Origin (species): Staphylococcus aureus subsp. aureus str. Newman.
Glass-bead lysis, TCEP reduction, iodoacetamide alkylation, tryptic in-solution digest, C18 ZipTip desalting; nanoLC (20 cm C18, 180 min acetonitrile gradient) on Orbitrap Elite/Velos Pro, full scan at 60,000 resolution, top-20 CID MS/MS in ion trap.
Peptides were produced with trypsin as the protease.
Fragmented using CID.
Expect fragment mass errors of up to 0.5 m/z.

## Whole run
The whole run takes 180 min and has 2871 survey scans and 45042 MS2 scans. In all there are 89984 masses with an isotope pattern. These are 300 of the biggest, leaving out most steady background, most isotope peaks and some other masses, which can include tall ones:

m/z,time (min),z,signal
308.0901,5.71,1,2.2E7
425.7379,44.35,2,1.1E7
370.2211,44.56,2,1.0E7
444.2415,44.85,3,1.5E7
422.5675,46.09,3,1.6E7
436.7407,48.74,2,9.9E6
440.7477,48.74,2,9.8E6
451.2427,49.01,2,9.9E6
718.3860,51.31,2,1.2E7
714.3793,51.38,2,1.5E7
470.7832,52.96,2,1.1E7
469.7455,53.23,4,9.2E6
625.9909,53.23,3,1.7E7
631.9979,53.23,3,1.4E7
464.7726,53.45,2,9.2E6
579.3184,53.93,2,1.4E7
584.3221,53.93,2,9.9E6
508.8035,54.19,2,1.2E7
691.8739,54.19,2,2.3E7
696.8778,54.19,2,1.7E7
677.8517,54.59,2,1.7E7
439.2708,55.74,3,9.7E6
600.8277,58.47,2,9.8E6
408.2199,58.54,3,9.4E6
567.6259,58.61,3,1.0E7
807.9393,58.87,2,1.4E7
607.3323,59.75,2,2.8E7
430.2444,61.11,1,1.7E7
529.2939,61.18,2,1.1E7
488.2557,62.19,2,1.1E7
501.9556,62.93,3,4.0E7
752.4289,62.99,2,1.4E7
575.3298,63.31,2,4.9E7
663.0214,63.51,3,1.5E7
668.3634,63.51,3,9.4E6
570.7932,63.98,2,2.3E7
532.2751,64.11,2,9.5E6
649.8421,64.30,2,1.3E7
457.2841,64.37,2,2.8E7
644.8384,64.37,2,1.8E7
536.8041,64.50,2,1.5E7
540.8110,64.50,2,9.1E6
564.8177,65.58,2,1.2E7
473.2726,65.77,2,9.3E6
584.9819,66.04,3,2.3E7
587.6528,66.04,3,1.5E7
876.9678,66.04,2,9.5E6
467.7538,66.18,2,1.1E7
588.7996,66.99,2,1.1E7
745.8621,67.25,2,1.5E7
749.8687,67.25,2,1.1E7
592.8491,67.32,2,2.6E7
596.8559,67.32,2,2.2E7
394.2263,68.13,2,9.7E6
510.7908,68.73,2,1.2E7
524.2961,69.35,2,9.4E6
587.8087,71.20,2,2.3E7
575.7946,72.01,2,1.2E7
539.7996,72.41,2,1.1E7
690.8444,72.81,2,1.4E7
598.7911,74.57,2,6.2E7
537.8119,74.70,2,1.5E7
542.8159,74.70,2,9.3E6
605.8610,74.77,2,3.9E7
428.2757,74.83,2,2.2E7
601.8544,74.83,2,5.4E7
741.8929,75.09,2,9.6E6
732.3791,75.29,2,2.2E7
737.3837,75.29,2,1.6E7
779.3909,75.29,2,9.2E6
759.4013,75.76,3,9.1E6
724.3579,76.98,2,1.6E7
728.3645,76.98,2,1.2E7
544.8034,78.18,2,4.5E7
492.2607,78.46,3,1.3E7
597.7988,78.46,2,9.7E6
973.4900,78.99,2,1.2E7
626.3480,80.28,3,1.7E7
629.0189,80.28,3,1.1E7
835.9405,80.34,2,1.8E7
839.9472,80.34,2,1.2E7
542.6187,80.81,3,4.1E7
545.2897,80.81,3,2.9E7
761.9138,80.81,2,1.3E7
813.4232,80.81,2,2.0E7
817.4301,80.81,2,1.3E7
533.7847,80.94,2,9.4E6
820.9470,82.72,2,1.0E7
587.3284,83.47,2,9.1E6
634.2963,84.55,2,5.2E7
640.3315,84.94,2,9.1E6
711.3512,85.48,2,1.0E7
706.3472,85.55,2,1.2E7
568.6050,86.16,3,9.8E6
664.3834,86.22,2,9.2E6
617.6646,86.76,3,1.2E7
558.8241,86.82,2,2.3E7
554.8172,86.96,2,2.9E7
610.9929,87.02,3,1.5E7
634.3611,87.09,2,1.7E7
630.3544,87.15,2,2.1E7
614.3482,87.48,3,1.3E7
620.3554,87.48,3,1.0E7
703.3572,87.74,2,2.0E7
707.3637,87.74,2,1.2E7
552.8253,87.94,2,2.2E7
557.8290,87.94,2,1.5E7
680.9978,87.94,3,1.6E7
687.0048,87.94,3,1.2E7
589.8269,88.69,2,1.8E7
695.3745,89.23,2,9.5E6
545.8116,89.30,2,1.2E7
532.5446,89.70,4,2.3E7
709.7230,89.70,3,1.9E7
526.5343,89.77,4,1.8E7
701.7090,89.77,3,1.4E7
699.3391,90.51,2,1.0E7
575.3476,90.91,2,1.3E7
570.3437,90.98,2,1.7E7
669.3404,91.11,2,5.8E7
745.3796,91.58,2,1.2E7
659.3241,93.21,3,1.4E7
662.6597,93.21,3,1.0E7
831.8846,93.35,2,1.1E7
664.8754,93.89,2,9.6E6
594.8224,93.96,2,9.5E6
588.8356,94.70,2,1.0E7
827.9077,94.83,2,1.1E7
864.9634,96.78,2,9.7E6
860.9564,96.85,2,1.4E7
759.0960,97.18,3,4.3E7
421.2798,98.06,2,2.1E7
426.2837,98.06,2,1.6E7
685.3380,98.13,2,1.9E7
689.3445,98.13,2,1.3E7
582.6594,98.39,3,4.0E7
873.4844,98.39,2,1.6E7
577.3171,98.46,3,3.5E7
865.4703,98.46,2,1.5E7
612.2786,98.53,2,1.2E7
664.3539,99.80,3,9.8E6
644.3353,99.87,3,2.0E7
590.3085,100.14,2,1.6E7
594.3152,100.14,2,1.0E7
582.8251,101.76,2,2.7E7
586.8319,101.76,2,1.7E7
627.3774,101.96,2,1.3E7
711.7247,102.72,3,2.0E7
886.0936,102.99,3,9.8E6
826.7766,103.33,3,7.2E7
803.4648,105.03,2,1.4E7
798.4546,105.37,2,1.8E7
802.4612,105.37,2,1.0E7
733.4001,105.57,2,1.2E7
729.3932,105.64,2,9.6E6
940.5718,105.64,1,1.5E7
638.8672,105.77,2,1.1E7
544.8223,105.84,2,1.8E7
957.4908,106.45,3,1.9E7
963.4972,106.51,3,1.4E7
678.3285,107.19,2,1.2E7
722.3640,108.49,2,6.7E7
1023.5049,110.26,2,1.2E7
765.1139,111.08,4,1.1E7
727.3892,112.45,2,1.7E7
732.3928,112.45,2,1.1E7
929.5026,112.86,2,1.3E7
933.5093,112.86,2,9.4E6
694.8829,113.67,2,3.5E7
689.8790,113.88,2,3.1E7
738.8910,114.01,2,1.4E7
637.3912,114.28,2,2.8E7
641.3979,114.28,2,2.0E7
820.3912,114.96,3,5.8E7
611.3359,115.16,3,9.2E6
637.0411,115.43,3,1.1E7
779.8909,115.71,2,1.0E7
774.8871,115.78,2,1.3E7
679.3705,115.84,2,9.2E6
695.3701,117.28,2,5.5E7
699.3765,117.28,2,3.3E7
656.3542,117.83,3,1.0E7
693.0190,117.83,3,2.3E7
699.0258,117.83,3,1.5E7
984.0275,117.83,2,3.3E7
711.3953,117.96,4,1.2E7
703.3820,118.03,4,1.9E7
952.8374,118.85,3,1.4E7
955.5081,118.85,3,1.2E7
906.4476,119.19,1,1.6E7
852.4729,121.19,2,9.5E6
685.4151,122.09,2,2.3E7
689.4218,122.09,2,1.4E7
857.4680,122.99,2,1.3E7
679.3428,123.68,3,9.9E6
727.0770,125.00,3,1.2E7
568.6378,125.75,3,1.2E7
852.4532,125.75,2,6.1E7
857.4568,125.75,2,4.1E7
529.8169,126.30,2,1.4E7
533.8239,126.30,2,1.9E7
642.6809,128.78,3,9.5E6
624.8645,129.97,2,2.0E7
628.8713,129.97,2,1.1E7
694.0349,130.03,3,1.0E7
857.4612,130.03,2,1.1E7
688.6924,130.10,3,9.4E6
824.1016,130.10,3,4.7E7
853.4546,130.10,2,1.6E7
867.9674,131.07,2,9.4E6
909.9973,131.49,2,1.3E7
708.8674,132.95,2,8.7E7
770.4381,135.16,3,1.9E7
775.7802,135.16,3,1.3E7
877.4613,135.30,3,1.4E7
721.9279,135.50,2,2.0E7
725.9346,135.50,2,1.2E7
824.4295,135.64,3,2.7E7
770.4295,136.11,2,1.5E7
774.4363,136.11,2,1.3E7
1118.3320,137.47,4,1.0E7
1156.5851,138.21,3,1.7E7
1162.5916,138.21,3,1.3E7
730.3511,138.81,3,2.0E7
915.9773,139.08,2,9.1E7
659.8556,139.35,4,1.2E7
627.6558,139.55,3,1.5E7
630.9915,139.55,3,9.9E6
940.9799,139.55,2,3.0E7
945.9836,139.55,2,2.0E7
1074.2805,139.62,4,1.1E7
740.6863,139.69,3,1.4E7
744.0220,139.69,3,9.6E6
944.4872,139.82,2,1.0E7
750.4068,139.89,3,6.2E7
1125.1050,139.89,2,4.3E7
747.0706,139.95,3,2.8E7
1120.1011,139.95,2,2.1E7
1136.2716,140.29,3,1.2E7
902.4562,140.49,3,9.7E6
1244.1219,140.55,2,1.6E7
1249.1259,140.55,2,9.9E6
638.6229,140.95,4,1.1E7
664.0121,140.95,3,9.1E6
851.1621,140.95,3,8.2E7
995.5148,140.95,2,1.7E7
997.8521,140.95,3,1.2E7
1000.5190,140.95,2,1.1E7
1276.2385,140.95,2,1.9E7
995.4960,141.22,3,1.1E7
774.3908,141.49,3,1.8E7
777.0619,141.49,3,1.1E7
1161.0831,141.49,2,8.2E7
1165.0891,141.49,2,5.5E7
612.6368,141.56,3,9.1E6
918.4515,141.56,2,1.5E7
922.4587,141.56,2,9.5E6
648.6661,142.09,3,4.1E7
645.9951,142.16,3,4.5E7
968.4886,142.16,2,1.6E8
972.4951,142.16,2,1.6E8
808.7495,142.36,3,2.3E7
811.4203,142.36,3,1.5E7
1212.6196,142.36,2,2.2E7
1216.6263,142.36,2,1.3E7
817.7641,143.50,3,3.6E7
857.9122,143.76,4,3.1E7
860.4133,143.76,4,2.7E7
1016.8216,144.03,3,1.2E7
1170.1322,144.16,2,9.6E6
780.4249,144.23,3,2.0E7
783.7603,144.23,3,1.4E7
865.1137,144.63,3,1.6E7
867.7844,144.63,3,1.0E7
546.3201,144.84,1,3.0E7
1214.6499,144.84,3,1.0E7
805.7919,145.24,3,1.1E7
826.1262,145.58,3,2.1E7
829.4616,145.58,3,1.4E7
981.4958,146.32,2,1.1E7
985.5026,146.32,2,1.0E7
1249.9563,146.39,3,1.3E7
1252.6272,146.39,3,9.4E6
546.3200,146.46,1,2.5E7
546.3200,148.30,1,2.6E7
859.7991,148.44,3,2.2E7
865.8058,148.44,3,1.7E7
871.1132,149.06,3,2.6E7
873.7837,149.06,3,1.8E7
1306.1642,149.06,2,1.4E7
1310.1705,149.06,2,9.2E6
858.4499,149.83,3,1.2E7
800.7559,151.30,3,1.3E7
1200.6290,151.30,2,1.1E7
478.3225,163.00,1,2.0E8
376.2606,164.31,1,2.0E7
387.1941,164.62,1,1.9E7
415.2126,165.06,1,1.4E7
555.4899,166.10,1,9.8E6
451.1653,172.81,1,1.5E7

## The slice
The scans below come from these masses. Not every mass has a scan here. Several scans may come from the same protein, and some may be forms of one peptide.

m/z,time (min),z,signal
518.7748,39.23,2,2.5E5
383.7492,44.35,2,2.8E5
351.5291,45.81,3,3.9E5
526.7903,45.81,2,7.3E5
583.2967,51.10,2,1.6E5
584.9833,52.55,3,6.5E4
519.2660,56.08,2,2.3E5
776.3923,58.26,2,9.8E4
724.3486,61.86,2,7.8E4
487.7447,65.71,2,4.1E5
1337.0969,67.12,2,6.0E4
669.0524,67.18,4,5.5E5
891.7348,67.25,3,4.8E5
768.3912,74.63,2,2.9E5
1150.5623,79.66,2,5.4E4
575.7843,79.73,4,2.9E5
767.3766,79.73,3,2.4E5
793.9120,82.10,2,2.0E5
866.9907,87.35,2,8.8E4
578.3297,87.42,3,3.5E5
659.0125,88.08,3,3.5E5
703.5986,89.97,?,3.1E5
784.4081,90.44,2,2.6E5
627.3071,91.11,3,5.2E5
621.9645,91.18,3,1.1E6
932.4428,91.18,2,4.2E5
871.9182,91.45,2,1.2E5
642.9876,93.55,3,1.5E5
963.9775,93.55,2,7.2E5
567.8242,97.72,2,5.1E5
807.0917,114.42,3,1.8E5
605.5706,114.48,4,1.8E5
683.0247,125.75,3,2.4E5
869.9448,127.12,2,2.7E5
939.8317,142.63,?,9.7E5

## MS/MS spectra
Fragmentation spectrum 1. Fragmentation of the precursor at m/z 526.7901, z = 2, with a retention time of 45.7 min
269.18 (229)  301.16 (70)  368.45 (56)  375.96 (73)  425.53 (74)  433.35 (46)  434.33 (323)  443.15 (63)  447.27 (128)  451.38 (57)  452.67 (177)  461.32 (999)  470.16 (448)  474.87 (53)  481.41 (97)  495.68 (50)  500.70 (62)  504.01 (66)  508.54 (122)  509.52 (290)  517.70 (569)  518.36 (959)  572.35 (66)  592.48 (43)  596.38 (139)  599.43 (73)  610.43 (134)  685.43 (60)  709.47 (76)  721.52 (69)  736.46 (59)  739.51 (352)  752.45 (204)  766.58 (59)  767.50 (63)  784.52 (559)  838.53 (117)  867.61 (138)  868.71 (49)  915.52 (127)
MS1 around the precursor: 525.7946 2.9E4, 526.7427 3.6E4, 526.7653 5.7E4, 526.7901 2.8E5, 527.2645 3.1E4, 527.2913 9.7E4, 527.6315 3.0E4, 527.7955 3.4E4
Proposed sequence: NAKEELVHI - 99%
Source protein: Uncharacterized protein (NWMN_1739, A0A0H3KDJ8)
Labelled peaks: 269.18 (y2+) | 368.45 (y3+) | 481.41 (y4+) | 610.43 (y5+) | 739.51 (y6+) | 867.61 (y7+) | 434.33 (y7++) | 470.16 (y8++) | 572.35 (b5+) | 685.43 (b6+) | 784.52 (b7+) | 461.32 (b8++) | 592.48 (y5-H2O+) | 721.52 (y6-H2O+) | 766.58 (b7-H2O+) | 767.50 (b7-NH3+) | 517.70 (precursor-H2O++) | 868.71 (y7+ isotope)

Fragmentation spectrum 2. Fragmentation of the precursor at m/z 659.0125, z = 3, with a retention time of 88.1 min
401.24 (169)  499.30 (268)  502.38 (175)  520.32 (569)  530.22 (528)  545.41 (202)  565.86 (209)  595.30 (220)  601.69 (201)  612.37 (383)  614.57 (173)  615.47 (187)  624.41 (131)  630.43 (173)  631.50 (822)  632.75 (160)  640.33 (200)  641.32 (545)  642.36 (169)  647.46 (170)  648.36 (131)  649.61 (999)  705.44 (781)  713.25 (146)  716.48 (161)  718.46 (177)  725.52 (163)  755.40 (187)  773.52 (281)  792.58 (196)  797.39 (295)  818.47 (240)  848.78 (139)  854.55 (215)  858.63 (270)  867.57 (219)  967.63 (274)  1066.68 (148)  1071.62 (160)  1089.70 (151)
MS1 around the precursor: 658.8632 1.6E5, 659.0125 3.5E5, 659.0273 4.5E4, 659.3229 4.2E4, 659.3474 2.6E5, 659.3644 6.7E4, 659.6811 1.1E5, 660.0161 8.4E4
Proposed sequence: LQQLSNEYILGGVNSPSR - 60%; or none of these - 40%
Source protein: Glutamate-1-semialdehyde 2,1-aminomutase 2 (hemL2, A6QI46), if the peptide is right
Labelled peaks: 716.48 (y7+) | 773.52 (y8+) | 867.57 (y16++) | 1089.70 (b9+) | 545.41 (b9++) | 601.69 (b10++) | 630.43 (b11++) | 641.32 (y6-H2O+) | 755.40 (y8-H2O+) | 642.36 (y6-H2O+ isotope)

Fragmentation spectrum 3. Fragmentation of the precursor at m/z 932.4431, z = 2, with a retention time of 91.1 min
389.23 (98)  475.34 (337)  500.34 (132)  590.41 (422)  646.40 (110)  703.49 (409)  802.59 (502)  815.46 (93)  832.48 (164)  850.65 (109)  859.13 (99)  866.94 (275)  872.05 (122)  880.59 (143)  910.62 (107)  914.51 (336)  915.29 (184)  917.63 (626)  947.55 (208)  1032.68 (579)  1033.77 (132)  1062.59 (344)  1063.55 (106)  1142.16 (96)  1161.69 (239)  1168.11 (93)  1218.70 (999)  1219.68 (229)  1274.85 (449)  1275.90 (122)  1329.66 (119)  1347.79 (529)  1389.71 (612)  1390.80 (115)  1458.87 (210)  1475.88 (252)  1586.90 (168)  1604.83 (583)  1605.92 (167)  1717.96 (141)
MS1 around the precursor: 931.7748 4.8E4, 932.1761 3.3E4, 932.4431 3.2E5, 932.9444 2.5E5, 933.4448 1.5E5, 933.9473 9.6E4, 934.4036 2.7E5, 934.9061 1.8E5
Proposed sequence: MKEQEWDDVIDTNLK - 99%
Source protein: 3-oxoacyl-[acyl-carrier-protein] reductase FabG (fabG, P0A0H9)
Labelled peaks: 475.34 (y4+) | 590.41 (y5+) | 703.49 (y6+) | 802.59 (y7+) | 917.63 (y8+) | 1032.68 (y9+) | 1218.70 (y10+) | 1347.79 (y11+) | 1475.88 (y12+) | 1604.83 (y13+) | 866.94 (y14++) | 389.23 (b3+) | 646.40 (b5+) | 832.48 (b6+) | 947.55 (b7+) | 1062.59 (b8+) | 1161.69 (b9+) | 1274.85 (b10+) | 1389.71 (b11+) | 1717.96 (b14+) | 1458.87 (y12-NH3+) | 500.34 (b4-NH3+) | 815.46 (b6-NH3+) | 1586.90 (y13-H2O+ or b13-H2O+) | 1033.77 (y9+ isotope) | 1063.55 (b8+ isotope) | 1219.68 (y10+ isotope) | 1275.90 (b10+ isotope) | 1390.80 (b11+ isotope) | 1605.92 (y13+ isotope)

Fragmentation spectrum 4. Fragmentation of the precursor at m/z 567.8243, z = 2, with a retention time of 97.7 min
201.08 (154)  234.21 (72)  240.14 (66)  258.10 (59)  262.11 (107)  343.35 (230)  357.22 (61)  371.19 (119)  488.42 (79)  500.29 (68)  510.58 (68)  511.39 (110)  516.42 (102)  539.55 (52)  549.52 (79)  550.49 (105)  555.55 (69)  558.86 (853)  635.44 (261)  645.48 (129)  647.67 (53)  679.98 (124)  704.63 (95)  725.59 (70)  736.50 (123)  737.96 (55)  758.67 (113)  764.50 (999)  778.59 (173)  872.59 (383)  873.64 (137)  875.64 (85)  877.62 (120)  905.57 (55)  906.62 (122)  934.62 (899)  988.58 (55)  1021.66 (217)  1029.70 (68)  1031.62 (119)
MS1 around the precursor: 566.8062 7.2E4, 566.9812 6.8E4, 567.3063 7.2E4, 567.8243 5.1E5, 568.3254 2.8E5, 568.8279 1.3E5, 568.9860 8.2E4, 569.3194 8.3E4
Proposed sequence: LSGIEFEVLK - 99%
Source protein: DUF4393 domain-containing protein (NWMN_0274, A0A0H3KFS4)
Labelled peaks: 488.42 (y4+) | 635.44 (y5+) | 764.50 (y6+) | 877.62 (y7+) | 934.62 (y8+) | 1021.66 (y9+) | 511.39 (y9++) | 201.08 (b2+) | 258.10 (b3+) | 371.19 (b4+) | 500.29 (b5+) | 875.64 (b8+) | 988.58 (b9+) | 240.14 (b3-H2O+) | 343.35 (a4+) | 558.86 (precursor-H2O++)

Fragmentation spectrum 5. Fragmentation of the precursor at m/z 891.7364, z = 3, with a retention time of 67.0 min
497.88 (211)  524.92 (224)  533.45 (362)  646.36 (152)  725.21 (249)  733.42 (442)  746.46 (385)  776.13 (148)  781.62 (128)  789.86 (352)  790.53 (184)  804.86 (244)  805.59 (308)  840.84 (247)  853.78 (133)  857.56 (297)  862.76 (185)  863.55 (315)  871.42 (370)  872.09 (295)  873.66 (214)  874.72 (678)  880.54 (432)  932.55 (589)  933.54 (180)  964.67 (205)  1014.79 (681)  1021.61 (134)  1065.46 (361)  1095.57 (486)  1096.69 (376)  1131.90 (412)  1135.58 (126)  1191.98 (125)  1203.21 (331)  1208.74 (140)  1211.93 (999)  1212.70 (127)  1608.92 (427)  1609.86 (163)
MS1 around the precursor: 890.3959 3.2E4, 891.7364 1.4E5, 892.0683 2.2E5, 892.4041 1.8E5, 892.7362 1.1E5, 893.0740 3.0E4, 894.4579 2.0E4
Proposed sequence: NHC[Carbamidomethyl]AYPNHAPTSDIYWNNIETR - 99%
Source protein: Uncharacterized protein (NWMN_1739, A0A0H3KDJ8)
Labelled peaks: 746.46 (y6+) | 932.55 (y7+) | 1095.57 (y8+) | 1208.74 (y9+) | 1608.92 (y13+) | 804.86 (y13++) | 840.84 (y14++) | 1014.79 (y17++) | 1131.90 (y19++) | 1211.93 (y20++) | 853.78 (y21+++) | 646.36 (b5+) | 857.56 (b7+) | 497.88 (b8++) | 1065.46 (b9+) | 533.45 (b9++) | 733.42 (b13++) | 789.86 (b14++) | 871.42 (b15++) | 964.67 (b16++) | 1021.61 (b17++) | 862.76 (b15-H2O++ or b15-NH3++) | 933.54 (y7+ isotope) | 1096.69 (y8+ isotope) | 1609.86 (y13+ isotope)

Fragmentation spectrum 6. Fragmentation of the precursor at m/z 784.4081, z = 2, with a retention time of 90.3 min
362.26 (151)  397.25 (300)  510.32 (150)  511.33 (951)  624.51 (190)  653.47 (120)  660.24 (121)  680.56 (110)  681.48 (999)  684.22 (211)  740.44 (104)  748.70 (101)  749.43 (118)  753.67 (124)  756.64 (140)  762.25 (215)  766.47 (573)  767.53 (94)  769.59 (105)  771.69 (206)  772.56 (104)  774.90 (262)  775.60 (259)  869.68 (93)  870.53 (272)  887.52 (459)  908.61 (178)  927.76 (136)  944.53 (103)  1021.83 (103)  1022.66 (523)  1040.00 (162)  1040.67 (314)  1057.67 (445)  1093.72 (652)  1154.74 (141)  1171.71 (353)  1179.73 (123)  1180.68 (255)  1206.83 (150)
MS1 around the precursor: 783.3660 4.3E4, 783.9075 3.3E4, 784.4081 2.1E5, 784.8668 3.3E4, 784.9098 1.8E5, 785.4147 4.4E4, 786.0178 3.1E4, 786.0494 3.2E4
Proposed sequence: FDVIANQVGINPDR[Label:13C(6)15N(4)] - 99%
Source protein: Amino acid ABC transporter, amino acid-binding protein (NWMN_2313, A0A0H3KAB2)
Labelled peaks: 397.25 (y3+) | 511.33 (y4+) | 624.51 (y5+) | 681.48 (y6+) | 908.61 (y8+) | 1022.66 (y9+) | 1093.72 (y10+) | 1206.83 (y11+) | 653.47 (y12++) | 362.26 (b3+) | 887.52 (b8+) | 944.53 (b9+) | 1057.67 (b10+) | 1171.71 (b11+) | 870.53 (b8-NH3+) | 1040.67 (b10-NH3+) | 1154.74 (b11-NH3+) | 775.60 (precursor-H2O++)

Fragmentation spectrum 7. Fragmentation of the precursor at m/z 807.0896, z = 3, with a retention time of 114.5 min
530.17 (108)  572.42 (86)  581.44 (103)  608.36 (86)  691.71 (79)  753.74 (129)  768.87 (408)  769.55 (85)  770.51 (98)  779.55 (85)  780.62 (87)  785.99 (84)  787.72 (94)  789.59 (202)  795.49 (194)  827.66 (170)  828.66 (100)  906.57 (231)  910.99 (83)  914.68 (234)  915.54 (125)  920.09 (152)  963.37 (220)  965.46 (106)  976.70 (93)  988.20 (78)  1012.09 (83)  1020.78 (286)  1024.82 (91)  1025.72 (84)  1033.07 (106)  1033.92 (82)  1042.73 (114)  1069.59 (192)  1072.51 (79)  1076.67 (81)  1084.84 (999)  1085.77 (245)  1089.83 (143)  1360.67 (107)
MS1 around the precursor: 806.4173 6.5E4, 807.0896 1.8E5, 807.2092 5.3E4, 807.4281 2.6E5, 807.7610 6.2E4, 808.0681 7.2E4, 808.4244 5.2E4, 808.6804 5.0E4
Proposed sequence: DK[Label:13C(6)15N(2)]GADITK[Label:13C(6)15N(2)]VDGFNQSMDLLLSK[Label:13C(6)15N(2)] - 99%
Source protein: Amino acid ABC transporter, amino acid-binding protein (NWMN_2313, A0A0H3KAB2)
Labelled peaks: 581.44 (y5+) | 827.66 (y7+) | 914.68 (y8+) | 1042.73 (y9+) | 906.57 (y16++) | 963.37 (y17++) | 1020.78 (y18++) | 1084.84 (y20++) | 768.87 (y21+++) | 608.36 (b6+) | 753.74 (b14++) | 920.09 (b17++) | 976.70 (b18++) | 1033.07 (b19++) | 1089.83 (b20++) | 828.66 (y7+ isotope) | 915.54 (y8+ isotope)

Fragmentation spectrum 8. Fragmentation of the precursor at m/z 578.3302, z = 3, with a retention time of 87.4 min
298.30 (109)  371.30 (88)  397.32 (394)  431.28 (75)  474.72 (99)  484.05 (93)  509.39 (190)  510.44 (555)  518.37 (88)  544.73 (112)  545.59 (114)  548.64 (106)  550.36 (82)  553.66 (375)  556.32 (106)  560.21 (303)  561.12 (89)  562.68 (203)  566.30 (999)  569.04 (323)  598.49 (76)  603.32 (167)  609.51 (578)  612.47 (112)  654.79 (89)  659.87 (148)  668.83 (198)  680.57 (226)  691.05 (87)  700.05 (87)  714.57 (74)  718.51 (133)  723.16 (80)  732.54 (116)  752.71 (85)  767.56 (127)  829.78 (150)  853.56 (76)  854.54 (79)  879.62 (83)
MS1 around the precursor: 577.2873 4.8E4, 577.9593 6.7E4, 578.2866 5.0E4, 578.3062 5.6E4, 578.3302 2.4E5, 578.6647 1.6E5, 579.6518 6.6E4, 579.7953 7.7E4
Proposed sequence: FSK[Label:13C(6)15N(2)]PYTFSSAVLVIR[Label:13C(6)15N(4)] - 99%
Source protein: Amino acid ABC transporter, amino acid-binding protein (NWMN_2313, A0A0H3KAB2)
Labelled peaks: 298.30 (y2+) | 397.32 (y3+) | 510.44 (y4+) | 609.51 (y5+) | 680.57 (y6+) | 767.56 (y7+) | 854.54 (y8+) | 371.30 (b3+) | 732.54 (b6+) | 879.62 (b7+) | 484.05 (b8++) | 612.47 (b11++) | 668.83 (b12++) | 718.51 (b13++) | 714.57 (b6-H2O+) | 431.28 (b7-H2O++) | 518.37 (b9-H2O++) | 659.87 (b12-H2O++)

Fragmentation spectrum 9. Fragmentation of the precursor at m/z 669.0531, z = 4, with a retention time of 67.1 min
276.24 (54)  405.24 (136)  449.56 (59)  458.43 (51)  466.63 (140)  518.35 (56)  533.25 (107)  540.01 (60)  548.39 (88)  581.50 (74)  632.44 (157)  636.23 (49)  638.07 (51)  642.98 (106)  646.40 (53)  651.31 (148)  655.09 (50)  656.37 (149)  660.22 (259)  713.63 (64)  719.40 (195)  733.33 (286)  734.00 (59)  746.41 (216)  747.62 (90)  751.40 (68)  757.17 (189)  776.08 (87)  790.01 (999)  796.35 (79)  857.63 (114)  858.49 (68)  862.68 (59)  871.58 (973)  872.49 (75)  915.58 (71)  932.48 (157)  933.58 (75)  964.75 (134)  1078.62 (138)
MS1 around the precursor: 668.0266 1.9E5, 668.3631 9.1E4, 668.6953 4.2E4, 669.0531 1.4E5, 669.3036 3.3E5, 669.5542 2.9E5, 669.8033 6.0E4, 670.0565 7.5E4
Same neutral mass as scan 5, in a different charge state and at about the same time. Recurring here: scan 5's b5+, b9++, b13++, b14++, b15++, b16++, y6+ and y7+.
Proposed sequence: NHC[Carbamidomethyl]AYPNHAPTSDIYWNNIETR - 99%
Source protein: Uncharacterized protein (NWMN_1739, A0A0H3KDJ8)
Labelled peaks: 276.24 (y2+) | 405.24 (y3+) | 518.35 (y4+) | 746.41 (y6+) | 932.48 (y7+) | 548.39 (y8++) | 646.40 (b5+) | 533.25 (b9++) | 733.33 (b13++) | 790.01 (b14++) | 871.58 (b15++) | 964.75 (b16++) | 1078.62 (b18++) | 719.40 (b18+++) | 757.17 (b19+++) | 632.44 (y5+ or b11++) | 933.58 (y7+ isotope)

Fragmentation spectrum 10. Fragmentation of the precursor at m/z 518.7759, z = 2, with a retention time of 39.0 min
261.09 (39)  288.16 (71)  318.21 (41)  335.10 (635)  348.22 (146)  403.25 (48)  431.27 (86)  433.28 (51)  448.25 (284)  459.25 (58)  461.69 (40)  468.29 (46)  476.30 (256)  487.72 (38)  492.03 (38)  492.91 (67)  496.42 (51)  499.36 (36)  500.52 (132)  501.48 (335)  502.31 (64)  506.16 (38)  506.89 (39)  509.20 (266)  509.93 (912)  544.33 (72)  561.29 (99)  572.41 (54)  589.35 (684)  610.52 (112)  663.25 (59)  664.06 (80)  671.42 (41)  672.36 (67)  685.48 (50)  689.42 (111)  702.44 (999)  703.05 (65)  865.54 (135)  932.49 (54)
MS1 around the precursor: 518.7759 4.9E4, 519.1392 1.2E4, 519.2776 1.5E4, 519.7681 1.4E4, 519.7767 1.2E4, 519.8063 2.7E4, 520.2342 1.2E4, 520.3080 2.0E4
Proposed sequence: NGYILQSNK - 99%
Source protein: Uncharacterized protein (NWMN_1739, A0A0H3KDJ8)
Labelled peaks: 261.09 (y2+) | 348.22 (y3+) | 476.30 (y4+) | 589.35 (y5+) | 702.44 (y6+) | 865.54 (y7+) | 433.28 (y7++) | 335.10 (b3+) | 448.25 (b4+) | 561.29 (b5+) | 689.42 (b6+) | 459.25 (y4-NH3+) | 572.41 (y5-NH3+) | 685.48 (y6-NH3+) | 318.21 (b3-NH3+) | 431.27 (b4-NH3+) | 544.33 (b5-NH3+) | 671.42 (b6-H2O+) | 672.36 (b6-NH3+) | 509.93 (precursor-H2O++)

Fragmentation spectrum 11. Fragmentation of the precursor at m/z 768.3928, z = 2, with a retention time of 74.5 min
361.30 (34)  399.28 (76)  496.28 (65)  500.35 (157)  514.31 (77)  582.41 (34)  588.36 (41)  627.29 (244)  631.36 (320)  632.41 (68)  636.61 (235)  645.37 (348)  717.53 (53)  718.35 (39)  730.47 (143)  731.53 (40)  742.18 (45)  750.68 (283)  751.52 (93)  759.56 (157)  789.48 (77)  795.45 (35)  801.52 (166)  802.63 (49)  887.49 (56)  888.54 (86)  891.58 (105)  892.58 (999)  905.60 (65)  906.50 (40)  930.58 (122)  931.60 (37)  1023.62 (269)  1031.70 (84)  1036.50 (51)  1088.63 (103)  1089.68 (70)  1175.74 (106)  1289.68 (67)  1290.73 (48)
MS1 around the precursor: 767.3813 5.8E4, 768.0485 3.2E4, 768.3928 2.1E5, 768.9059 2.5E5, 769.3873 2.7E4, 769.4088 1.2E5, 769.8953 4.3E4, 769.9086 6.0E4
Proposed sequence: FVNSGTEAVMTTIR[Label:13C(6)15N(4)] - 99%
Source protein: Glutamate-1-semialdehyde 2,1-aminomutase 2 (hemL2, A6QI46)
Labelled peaks: 399.28 (y3+) | 500.35 (y4+) | 631.36 (y5+) | 730.47 (y6+) | 801.52 (y7+) | 930.58 (y8+) | 1031.70 (y9+) | 1088.63 (y10+) | 1175.74 (y11+) | 1289.68 (y12+) | 645.37 (y12++) | 361.30 (b3+) | 905.60 (b9+) | 1036.50 (b10+) | 636.61 (y12-H2O++) | 588.36 (b6-H2O+) | 717.53 (b7-H2O+) | 789.48 (b8-NH3+) | 887.49 (b9-H2O+) | 888.54 (b9-NH3+) | 759.56 (precursor-H2O++) | 632.41 (y5+ isotope) | 731.53 (y6+ isotope) | 802.63 (y7+ isotope) | 906.50 (b9+ isotope) | 931.60 (y8+ isotope) | 1089.68 (y10+ isotope) | 1290.73 (y12+ isotope)

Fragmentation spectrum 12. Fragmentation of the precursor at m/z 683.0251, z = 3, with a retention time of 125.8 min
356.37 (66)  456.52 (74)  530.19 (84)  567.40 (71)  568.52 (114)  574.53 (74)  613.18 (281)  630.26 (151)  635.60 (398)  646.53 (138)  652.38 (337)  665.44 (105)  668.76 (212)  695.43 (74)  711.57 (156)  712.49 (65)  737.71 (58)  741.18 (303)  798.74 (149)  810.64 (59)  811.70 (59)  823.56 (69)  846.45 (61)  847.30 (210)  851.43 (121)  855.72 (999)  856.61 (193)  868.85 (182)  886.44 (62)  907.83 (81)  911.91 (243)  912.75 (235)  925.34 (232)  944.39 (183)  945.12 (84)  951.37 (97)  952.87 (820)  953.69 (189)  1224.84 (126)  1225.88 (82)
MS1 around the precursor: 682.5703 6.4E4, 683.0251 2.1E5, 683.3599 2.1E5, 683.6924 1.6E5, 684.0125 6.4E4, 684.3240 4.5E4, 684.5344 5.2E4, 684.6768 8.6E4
Proposed sequence: unknown

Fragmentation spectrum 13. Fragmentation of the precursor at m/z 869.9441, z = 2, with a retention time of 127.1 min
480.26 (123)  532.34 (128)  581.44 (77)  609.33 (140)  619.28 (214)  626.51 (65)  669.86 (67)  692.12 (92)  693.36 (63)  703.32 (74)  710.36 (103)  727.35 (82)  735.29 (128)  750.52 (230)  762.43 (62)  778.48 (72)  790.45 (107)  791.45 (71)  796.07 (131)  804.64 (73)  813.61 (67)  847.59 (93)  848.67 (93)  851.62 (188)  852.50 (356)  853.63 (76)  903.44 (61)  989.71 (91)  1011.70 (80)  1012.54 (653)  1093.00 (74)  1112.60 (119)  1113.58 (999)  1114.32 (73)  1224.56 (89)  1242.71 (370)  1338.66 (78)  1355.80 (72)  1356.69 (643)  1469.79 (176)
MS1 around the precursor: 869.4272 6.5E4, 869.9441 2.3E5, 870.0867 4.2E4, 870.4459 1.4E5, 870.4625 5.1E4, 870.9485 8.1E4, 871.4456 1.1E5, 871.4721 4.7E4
Proposed sequence: LGVLNETFDMSYLTK[Label:13C(6)15N(2)] - 99%
Source protein: DUF4393 domain-containing protein (NWMN_0274, A0A0H3KFS4)
Labelled peaks: 532.34 (y4+) | 619.28 (y5+) | 750.52 (y6+) | 1012.54 (y8+) | 1113.58 (y9+) | 1242.71 (y10+) | 1356.69 (y11+) | 1469.79 (y12+) | 735.29 (y12++) | 813.61 (y14++) | 626.51 (b6+) | 727.35 (b7+) | 989.71 (b9+) | 847.59 (y7-H2O+) | 1224.56 (y10-H2O+) | 1338.66 (y11-H2O+) | 669.86 (y11-H2O++) | 804.64 (y14-H2O++) | 480.26 (b5-NH3+) | 609.33 (b6-NH3+) | 710.36 (b7-NH3+)

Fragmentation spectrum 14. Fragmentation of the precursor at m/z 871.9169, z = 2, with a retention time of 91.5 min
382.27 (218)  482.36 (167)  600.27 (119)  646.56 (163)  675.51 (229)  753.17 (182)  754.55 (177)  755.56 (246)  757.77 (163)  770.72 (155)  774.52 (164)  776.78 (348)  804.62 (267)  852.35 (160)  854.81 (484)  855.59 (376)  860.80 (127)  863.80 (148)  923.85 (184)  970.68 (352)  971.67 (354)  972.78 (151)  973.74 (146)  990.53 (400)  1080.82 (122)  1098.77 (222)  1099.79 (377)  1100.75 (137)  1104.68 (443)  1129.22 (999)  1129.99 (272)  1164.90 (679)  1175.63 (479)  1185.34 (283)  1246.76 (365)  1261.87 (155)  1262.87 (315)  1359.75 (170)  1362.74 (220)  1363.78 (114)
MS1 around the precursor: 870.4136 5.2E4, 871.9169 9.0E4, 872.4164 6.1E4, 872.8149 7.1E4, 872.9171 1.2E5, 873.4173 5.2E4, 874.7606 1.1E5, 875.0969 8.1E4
Proposed sequence: GFNYYQSEC[Carbamidomethyl]VINLK[Label:13C(6)15N(2)] - 60%; or none of these - 40%
Source protein: Uncharacterized protein (NWMN_1289, A0A0H3K8G8), if the peptide is right
Labelled peaks: 382.27 (y3+) | 754.55 (y6+) | 970.68 (y8+) | 1098.77 (y9+) | 1261.87 (y10+) | 482.36 (b4+) | 755.56 (b6-H2O+)

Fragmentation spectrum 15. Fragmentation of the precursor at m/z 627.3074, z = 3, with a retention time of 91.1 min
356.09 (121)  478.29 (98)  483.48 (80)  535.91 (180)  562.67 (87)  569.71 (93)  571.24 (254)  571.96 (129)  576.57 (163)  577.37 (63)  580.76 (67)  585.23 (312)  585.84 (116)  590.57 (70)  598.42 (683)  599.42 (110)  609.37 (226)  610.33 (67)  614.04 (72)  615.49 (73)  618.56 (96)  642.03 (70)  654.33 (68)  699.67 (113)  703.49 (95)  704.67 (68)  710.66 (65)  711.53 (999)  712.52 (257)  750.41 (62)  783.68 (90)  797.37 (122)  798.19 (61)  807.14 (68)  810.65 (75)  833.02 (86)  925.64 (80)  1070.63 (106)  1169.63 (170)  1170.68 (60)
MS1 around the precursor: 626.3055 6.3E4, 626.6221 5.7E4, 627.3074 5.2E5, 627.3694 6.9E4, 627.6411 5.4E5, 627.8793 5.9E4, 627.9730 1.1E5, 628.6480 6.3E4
Proposed sequence: MK[Label:13C(6)15N(2)]EQEWDDVIDTNLK[Label:13C(6)15N(2)] - 99%
Source protein: 3-oxoacyl-[acyl-carrier-protein] reductase FabG (fabG, P0A0H9)
Labelled peaks: 483.48 (y4+) | 598.42 (y5+) | 711.53 (y6+) | 810.65 (y7+) | 925.64 (y8+) | 614.04 (y10++) | 654.33 (b5+) | 478.29 (b7++) | 1070.63 (b8+) | 535.91 (b8++) | 1169.63 (b9+) | 585.23 (b9++) | 642.03 (b10++) | 699.67 (b11++) | 576.57 (b9-H2O++) | 599.42 (y5+ isotope) | 712.52 (y6+ isotope) | 1170.68 (b9+ isotope)

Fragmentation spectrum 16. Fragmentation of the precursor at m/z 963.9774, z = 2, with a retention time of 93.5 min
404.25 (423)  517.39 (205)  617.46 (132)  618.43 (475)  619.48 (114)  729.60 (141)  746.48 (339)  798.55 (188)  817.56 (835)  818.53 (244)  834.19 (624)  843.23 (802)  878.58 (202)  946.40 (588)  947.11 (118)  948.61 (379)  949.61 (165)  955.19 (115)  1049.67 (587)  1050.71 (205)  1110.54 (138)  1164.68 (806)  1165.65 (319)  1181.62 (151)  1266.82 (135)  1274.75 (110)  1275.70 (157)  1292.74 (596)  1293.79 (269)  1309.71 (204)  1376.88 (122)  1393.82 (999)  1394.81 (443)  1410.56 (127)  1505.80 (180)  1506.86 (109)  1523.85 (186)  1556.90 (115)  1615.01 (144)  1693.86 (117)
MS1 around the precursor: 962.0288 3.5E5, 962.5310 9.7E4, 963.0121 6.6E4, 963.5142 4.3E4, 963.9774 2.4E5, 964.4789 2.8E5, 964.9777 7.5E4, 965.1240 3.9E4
Proposed sequence: IEAGYTQDTMAQTIGLSK - 99%
Source protein: Uncharacterized protein (NWMN_1739, A0A0H3KDJ8)
Labelled peaks: 404.25 (y4+) | 517.39 (y5+) | 618.43 (y6+) | 746.48 (y7+) | 817.56 (y8+) | 948.61 (y9+) | 1049.67 (y10+) | 1164.68 (y11+) | 1292.74 (y12+) | 1393.82 (y13+) | 1556.90 (y14+) | 843.23 (y16++) | 878.58 (b8+) | 1110.54 (b10+) | 1181.62 (b11+) | 1309.71 (b12+) | 1410.56 (b13+) | 1523.85 (b14+) | 1693.86 (b16+) | 1274.75 (y12-H2O+) | 1275.70 (y12-NH3+) | 798.55 (y15-H2O++) | 617.46 (b6-H2O+) | 1505.80 (b14-H2O+) | 955.19 (precursor-H2O++) | 619.48 (y6+ isotope) | 818.53 (y8+ isotope) | 949.61 (y9+ isotope) | 1050.71 (y10+ isotope) | 1165.65 (y11+ isotope) | 1293.79 (y12+ isotope) | 1394.81 (y13+ isotope) | 1506.86 (b14-H2O+ isotope)

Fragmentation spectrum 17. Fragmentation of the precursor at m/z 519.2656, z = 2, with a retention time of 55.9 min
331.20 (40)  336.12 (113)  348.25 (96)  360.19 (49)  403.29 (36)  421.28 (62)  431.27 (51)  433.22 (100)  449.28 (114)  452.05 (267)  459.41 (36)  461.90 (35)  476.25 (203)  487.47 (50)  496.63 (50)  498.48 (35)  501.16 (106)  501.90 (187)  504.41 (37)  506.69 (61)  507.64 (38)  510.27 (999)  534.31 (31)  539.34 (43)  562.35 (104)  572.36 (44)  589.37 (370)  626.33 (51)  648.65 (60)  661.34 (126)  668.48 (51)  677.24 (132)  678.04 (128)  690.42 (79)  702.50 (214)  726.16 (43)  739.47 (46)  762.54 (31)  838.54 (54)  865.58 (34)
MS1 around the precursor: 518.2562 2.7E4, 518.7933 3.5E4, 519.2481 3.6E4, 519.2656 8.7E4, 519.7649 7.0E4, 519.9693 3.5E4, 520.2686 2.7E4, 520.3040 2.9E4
Compared with scan 10, this peptide measures about 0.98 Da heavier. Recurring here: that scan's y3+, y4+, y5+, y6+, y7+ and y7++.
Proposed sequence: N[Deamidated]GYILQSNK - 99%
Source protein: Uncharacterized protein (NWMN_1739, A0A0H3KDJ8)
Labelled peaks: 348.25 (y3+) | 476.25 (y4+) | 589.37 (y5+) | 702.50 (y6+) | 865.58 (y7+) | 433.22 (y7++) | 461.90 (y8++) | 336.12 (b3+) | 449.28 (b4+) | 562.35 (b5+) | 690.42 (b6+) | 331.20 (y3-NH3+) | 572.36 (y5-NH3+) | 431.27 (b4-H2O+) | 421.28 (a4+) | 534.31 (a5+) | 510.27 (precursor-H2O++)

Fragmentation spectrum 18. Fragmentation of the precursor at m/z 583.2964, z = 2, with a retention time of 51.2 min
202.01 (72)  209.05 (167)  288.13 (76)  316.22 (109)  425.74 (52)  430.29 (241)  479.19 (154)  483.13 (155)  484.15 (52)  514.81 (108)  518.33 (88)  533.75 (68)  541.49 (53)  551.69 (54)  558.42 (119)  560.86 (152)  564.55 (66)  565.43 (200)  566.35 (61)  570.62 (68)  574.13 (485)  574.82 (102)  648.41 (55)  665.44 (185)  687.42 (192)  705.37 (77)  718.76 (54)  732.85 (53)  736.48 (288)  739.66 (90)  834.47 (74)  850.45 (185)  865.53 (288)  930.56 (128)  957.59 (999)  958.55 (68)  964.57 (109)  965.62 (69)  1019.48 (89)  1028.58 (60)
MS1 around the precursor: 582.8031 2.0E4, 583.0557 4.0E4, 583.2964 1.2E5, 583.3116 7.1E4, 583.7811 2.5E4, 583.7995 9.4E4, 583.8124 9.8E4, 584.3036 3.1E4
Proposed sequence: SNVEAFSNAVK - 99%
Source protein: Uncharacterized protein (NWMN_1018, A0A0H3K7I3)
Labelled peaks: 518.33 (y5+) | 665.44 (y6+) | 736.48 (y7+) | 865.53 (y8+) | 964.57 (y9+) | 202.01 (b2+) | 430.29 (b4+) | 1019.48 (b10+) | 574.13 (precursor-H2O++) | 965.62 (y9+ isotope)

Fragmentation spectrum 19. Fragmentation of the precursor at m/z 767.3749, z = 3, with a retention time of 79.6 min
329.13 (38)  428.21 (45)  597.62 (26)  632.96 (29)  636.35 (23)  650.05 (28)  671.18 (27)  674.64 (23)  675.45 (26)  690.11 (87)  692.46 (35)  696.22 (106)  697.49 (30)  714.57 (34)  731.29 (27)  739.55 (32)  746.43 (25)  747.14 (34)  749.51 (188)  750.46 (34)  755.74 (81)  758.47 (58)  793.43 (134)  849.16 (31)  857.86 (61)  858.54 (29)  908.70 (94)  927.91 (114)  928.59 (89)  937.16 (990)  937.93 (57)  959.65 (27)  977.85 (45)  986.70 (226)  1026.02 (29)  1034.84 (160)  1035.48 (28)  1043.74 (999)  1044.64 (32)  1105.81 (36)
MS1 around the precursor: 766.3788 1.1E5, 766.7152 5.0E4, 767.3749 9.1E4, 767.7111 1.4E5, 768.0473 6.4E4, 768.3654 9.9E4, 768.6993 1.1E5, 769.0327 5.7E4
Proposed sequence: TINVGTEGTYAPFSFHDK[Label:13C(6)15N(2)]DGK[Label:13C(6)15N(2)] - 99%
Source protein: Amino acid ABC transporter, amino acid-binding protein (NWMN_2313, A0A0H3KAB2)
Labelled peaks: 597.62 (y10++) | 632.96 (y11++) | 714.57 (y12++) | 857.86 (y15++) | 908.70 (y16++) | 937.16 (y17++) | 986.70 (y18++) | 1043.74 (y19++) | 696.22 (y19+++) | 329.13 (b3+) | 428.21 (b4+) | 927.91 (y17-H2O++) | 690.11 (y19-H2O+++) | 793.43 (y14++ or b15++) | 1034.84 (y19-H2O++ or y19-NH3++)

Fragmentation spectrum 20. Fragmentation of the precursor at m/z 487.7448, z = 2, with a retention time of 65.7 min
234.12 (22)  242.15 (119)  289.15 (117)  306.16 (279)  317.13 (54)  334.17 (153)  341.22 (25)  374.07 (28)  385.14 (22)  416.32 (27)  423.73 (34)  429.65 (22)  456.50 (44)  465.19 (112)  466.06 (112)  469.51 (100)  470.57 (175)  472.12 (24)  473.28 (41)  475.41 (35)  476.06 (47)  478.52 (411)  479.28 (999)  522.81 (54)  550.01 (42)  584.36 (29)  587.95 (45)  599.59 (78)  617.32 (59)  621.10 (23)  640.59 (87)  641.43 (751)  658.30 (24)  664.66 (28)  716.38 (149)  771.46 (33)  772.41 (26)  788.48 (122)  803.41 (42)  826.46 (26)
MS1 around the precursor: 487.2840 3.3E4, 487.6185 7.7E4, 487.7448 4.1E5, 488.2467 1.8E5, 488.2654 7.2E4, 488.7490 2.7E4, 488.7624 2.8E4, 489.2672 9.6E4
Proposed sequence: WFGQDVSK[Label:13C(6)15N(2)] - 99%
Source protein: Amino acid ABC transporter, amino acid-binding protein (NWMN_2313, A0A0H3KAB2)
Labelled peaks: 242.15 (y2+) | 341.22 (y3+) | 456.50 (y4+) | 584.36 (y5+) | 641.43 (y6+) | 788.48 (y7+) | 334.17 (b2+) | 771.46 (y7-NH3+) | 617.32 (b5-NH3+) | 716.38 (b6-NH3+) | 803.41 (b7-NH3+) | 306.16 (a2+) | 478.52 (precursor-H2O++)

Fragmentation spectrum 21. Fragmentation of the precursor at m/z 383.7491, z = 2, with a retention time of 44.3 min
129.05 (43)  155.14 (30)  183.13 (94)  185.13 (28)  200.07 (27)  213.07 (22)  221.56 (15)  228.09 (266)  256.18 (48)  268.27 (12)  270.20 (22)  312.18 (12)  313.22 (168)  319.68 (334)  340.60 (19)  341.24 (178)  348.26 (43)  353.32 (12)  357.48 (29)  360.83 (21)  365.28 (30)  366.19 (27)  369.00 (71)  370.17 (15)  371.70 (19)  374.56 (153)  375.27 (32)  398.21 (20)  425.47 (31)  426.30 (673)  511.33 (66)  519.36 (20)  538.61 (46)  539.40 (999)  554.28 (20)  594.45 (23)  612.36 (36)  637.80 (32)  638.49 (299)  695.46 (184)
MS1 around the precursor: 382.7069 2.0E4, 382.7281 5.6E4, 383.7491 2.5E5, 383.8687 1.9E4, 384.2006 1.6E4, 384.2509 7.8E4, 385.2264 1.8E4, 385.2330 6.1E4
Proposed sequence: AGVIGLTK[Label:13C(6)15N(2)] - 99%
Source protein: 3-oxoacyl-[acyl-carrier-protein] reductase FabG (fabG, P0A0H9)
Labelled peaks: 155.14 (y1+) | 256.18 (y2+) | 426.30 (y4+) | 539.40 (y5+) | 270.20 (y5++) | 638.49 (y6+) | 319.68 (y6++) | 695.46 (y7+) | 348.26 (y7++) | 129.05 (b2+) | 228.09 (b3+) | 341.24 (b4+) | 398.21 (b5+) | 511.33 (b6+) | 612.36 (b7+) | 594.45 (b7-H2O+) | 200.07 (a3+) | 313.22 (a4+) | 374.56 (precursor-H2O++)

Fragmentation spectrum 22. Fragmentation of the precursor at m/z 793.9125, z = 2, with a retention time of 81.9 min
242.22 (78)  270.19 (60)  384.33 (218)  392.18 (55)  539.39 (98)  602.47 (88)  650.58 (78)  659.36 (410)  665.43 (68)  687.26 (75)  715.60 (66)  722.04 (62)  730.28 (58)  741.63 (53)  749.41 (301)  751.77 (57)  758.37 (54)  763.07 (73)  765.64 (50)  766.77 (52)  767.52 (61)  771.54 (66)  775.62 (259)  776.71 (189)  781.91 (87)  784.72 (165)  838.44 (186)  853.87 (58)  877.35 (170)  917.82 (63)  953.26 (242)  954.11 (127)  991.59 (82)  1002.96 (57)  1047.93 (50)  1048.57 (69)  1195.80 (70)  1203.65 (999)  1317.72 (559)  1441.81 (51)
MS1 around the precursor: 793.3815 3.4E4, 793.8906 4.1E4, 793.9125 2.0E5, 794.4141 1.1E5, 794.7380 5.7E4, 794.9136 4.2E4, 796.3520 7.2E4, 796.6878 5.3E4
Proposed sequence: [Carbamidomethyl]-VLNPDNQPIFGTSK - 80%; or none of these - 20%
Source protein: Uncharacterized protein (NWMN_1739, A0A0H3KDJ8), if the peptide is right
Labelled peaks: 392.18 (y4+) | 539.39 (y5+) | 749.41 (y7+) | 877.35 (y8+) | 991.59 (y9+) | 1203.65 (y11+) | 602.47 (y11++) | 1317.72 (y12+) | 659.36 (y12++) | 270.19 (b2+) | 384.33 (b3+) | 838.44 (b7+) | 1048.57 (b9+) | 1195.80 (b10+) | 242.22 (a2+) | 784.72 (precursor-H2O++)

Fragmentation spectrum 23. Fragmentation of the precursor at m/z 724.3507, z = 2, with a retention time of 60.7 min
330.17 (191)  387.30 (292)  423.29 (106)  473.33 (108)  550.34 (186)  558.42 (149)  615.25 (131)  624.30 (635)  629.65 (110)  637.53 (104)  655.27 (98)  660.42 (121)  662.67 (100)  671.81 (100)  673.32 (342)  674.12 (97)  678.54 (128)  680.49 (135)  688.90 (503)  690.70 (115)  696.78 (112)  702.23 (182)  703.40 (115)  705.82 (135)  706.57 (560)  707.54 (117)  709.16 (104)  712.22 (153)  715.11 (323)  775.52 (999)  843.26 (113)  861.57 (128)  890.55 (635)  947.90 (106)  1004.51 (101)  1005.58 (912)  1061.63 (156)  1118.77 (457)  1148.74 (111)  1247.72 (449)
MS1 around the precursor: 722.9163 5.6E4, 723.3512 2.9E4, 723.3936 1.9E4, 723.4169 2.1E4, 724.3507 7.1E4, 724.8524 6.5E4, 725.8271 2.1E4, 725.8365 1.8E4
Proposed sequence: TVELDDPQYTTR[Label:13C(6)15N(4)] - 99%
Source protein: Riboflavin biosynthesis protein RibD (ribD, A0A0H3K8V2)
Labelled peaks: 387.30 (y3+) | 550.34 (y4+) | 678.54 (y5+) | 775.52 (y6+) | 890.55 (y7+) | 1005.58 (y8+) | 1118.77 (y9+) | 1247.72 (y10+) | 624.30 (y10++) | 330.17 (b3+) | 558.42 (b5+) | 673.32 (b6+) | 1061.63 (b9+) | 660.42 (y5-H2O+) | 715.11 (precursor-H2O++)

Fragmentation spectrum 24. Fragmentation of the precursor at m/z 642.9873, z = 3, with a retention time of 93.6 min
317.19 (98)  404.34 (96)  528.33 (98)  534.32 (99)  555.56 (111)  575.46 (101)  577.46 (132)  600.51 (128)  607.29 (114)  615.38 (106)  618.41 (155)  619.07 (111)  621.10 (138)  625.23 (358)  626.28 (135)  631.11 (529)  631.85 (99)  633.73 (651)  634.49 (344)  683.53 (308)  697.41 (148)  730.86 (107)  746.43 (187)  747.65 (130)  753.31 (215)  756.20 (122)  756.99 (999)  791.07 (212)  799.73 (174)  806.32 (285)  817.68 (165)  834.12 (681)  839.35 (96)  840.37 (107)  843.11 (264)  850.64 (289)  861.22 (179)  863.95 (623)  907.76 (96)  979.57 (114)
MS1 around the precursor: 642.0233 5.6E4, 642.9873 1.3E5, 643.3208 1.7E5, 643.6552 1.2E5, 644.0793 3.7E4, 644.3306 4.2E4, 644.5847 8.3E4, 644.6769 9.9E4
The same neutral mass as scan 16, at another charge and at about the same time. Recurring here: that scan's y4+, y6+, y7+, y8+ and y16++.
Proposed sequence: IEAGYTQDTMAQTIGLSK - 90%
Source protein: Uncharacterized protein (NWMN_1739, A0A0H3KDJ8)
Labelled peaks: 404.34 (y4+) | 618.41 (y6+) | 746.43 (y7+) | 817.68 (y8+) | 697.41 (y13++) | 843.11 (y16++) | 907.76 (y17++) | 534.32 (b5+) | 979.57 (b9+) | 791.07 (b15++) | 834.12 (y16-H2O++) | 607.29 (a6+)

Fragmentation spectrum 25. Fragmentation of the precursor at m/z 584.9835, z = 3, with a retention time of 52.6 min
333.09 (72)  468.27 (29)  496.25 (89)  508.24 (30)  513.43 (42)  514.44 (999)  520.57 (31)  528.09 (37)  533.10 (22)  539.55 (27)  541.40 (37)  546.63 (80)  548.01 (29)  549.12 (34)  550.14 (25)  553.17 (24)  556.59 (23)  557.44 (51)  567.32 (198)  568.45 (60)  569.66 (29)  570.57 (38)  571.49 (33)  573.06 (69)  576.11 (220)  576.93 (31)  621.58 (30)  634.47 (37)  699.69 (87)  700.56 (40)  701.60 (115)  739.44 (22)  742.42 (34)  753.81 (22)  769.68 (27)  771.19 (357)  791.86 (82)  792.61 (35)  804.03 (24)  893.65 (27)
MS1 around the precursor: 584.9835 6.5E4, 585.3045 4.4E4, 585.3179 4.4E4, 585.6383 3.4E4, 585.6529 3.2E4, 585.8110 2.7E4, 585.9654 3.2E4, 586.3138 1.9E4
Proposed sequence: unidentified

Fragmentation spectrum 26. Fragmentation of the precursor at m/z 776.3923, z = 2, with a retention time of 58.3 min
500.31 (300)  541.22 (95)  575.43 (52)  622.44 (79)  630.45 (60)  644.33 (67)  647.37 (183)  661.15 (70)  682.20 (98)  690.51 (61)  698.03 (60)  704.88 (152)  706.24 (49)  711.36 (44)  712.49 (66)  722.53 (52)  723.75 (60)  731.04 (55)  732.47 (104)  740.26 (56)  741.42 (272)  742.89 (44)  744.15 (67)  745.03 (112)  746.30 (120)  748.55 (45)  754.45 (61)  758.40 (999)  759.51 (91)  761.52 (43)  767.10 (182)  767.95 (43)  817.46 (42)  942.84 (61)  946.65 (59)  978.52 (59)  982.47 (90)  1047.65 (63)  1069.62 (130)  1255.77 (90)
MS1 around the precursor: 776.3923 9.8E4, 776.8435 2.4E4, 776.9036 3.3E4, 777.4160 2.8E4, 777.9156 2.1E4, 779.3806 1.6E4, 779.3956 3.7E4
Against scan 11, the neutral mass is about 16.00 Da heavier. Shared peaks include that scan's y4+. Shifted by that mass: that scan's y5+ to 647.37, y6+ to 746.30, y7+ to 817.46, y8+ to 946.65, y9+ to 1047.65.
Proposed sequence: FVNSGTEAVM[Oxidation]TTIR[Label:13C(6)15N(4)] - 80%; or none of these - 20%
Source protein: Glutamate-1-semialdehyde 2,1-aminomutase 2 (hemL2, A6QI46), if the peptide is right
Labelled peaks: 500.31 (y4+) | 647.37 (y5+) | 746.30 (y6+) | 817.46 (y7+) | 946.65 (y8+) | 1047.65 (y9+) | 630.45 (y5-NH3+)

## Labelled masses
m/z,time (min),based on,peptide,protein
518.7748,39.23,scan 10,NGYILQSNK,Uncharacterized protein (A0A0H3KDJ8)
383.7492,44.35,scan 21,AGVIGLTK[Label:13C(6)15N(2)],fabG
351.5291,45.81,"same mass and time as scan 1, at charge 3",NAKEELVHI,Uncharacterized protein (A0A0H3KDJ8)
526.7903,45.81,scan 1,NAKEELVHI,Uncharacterized protein (A0A0H3KDJ8)
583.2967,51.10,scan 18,SNVEAFSNAVK,Uncharacterized protein (A0A0H3K7I3)
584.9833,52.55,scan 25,unlabelled,-
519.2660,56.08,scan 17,N[Deamidated]GYILQSNK,Uncharacterized protein (A0A0H3KDJ8)
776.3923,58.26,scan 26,FVNSGTEAVM[Oxidation]TTIR[Label:13C(6)15N(4)] (uncertain),"hemL2, if the peptide is right"
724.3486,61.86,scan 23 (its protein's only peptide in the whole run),TVELDDPQYTTR[Label:13C(6)15N(4)],ribD (rests on one peptide)
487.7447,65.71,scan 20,WFGQDVSK[Label:13C(6)15N(2)],"Amino acid ABC transporter, amino acid-binding protein (A0A0H3KAB2)"
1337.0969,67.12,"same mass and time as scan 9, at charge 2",NHC[Carbamidomethyl]AYPNHAPTSDIYWNNIETR,Uncharacterized protein (A0A0H3KDJ8)
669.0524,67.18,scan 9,NHC[Carbamidomethyl]AYPNHAPTSDIYWNNIETR,Uncharacterized protein (A0A0H3KDJ8)
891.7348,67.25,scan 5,NHC[Carbamidomethyl]AYPNHAPTSDIYWNNIETR,Uncharacterized protein (A0A0H3KDJ8)
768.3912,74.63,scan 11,FVNSGTEAVMTTIR[Label:13C(6)15N(4)],hemL2
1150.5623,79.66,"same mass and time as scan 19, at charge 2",TINVGTEGTYAPFSFHDK[Label:13C(6)15N(2)]DGK[Label:13C(6)15N(2)],"Amino acid ABC transporter, amino acid-binding protein (A0A0H3KAB2)"
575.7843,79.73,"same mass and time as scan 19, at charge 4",TINVGTEGTYAPFSFHDK[Label:13C(6)15N(2)]DGK[Label:13C(6)15N(2)],"Amino acid ABC transporter, amino acid-binding protein (A0A0H3KAB2)"
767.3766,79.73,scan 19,TINVGTEGTYAPFSFHDK[Label:13C(6)15N(2)]DGK[Label:13C(6)15N(2)],"Amino acid ABC transporter, amino acid-binding protein (A0A0H3KAB2)"
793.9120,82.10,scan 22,[Carbamidomethyl]-VLNPDNQPIFGTSK (uncertain),"Uncharacterized protein (A0A0H3KDJ8), if the peptide is right"
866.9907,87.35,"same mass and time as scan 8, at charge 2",FSK[Label:13C(6)15N(2)]PYTFSSAVLVIR[Label:13C(6)15N(4)],"Amino acid ABC transporter, amino acid-binding protein (A0A0H3KAB2)"
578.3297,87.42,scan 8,FSK[Label:13C(6)15N(2)]PYTFSSAVLVIR[Label:13C(6)15N(4)],"Amino acid ABC transporter, amino acid-binding protein (A0A0H3KAB2)"
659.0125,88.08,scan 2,LQQLSNEYILGGVNSPSR (uncertain),"hemL2, if the peptide is right"
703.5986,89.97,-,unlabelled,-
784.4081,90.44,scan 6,FDVIANQVGINPDR[Label:13C(6)15N(4)],"Amino acid ABC transporter, amino acid-binding protein (A0A0H3KAB2)"
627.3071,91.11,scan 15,MK[Label:13C(6)15N(2)]EQEWDDVIDTNLK[Label:13C(6)15N(2)],fabG
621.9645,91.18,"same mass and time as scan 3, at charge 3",MKEQEWDDVIDTNLK,fabG
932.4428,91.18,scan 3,MKEQEWDDVIDTNLK,fabG
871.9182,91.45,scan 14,GFNYYQSEC[Carbamidomethyl]VINLK[Label:13C(6)15N(2)] (uncertain),"Uncharacterized protein (A0A0H3K8G8), if the peptide is right"
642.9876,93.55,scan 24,IEAGYTQDTMAQTIGLSK,Uncharacterized protein (A0A0H3KDJ8)
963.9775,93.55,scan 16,IEAGYTQDTMAQTIGLSK,Uncharacterized protein (A0A0H3KDJ8)
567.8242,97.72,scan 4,LSGIEFEVLK,DUF4393 domain-containing protein (A0A0H3KFS4)
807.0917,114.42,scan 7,DK[Label:13C(6)15N(2)]GADITK[Label:13C(6)15N(2)]VDGFNQSMDLLLSK[Label:13C(6)15N(2)],"Amino acid ABC transporter, amino acid-binding protein (A0A0H3KAB2)"
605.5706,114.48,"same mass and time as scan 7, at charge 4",DK[Label:13C(6)15N(2)]GADITK[Label:13C(6)15N(2)]VDGFNQSMDLLLSK[Label:13C(6)15N(2)],"Amino acid ABC transporter, amino acid-binding protein (A0A0H3KAB2)"
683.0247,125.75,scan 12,unlabelled,-
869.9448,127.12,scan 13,LGVLNETFDMSYLTK[Label:13C(6)15N(2)],DUF4393 domain-containing protein (A0A0H3KFS4)
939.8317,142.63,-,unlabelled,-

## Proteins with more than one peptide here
- Scans 1, 5, 9, 10, 16, 17 and 24: 4 peptides of Uncharacterized protein (NWMN_1739, A0A0H3KDJ8). These scans cover residues 19-36, 85-115 and 146-154 of its 154 residues. Scan 22 may belong here too.
- Scans 3, 15 and 21: 2 peptides of 3-oxoacyl-[acyl-carrier-protein] reductase FabG (fabG, P0A0H9). These scans cover residues 101-115 and 159-166 of its 246 residues.
- Scans 4 and 13: 2 peptides of DUF4393 domain-containing protein (NWMN_0274, A0A0H3KFS4). These scans cover residues 184-198 and 246-255 of its 285 residues.
- Scans 6, 7, 8, 19 and 20: 5 peptides of Amino acid ABC transporter, amino acid-binding protein (NWMN_2313, A0A0H3KAB2). These scans cover residues 34-54, 93-106, 112-126, 157-178 and 250-257 of its 259 residues.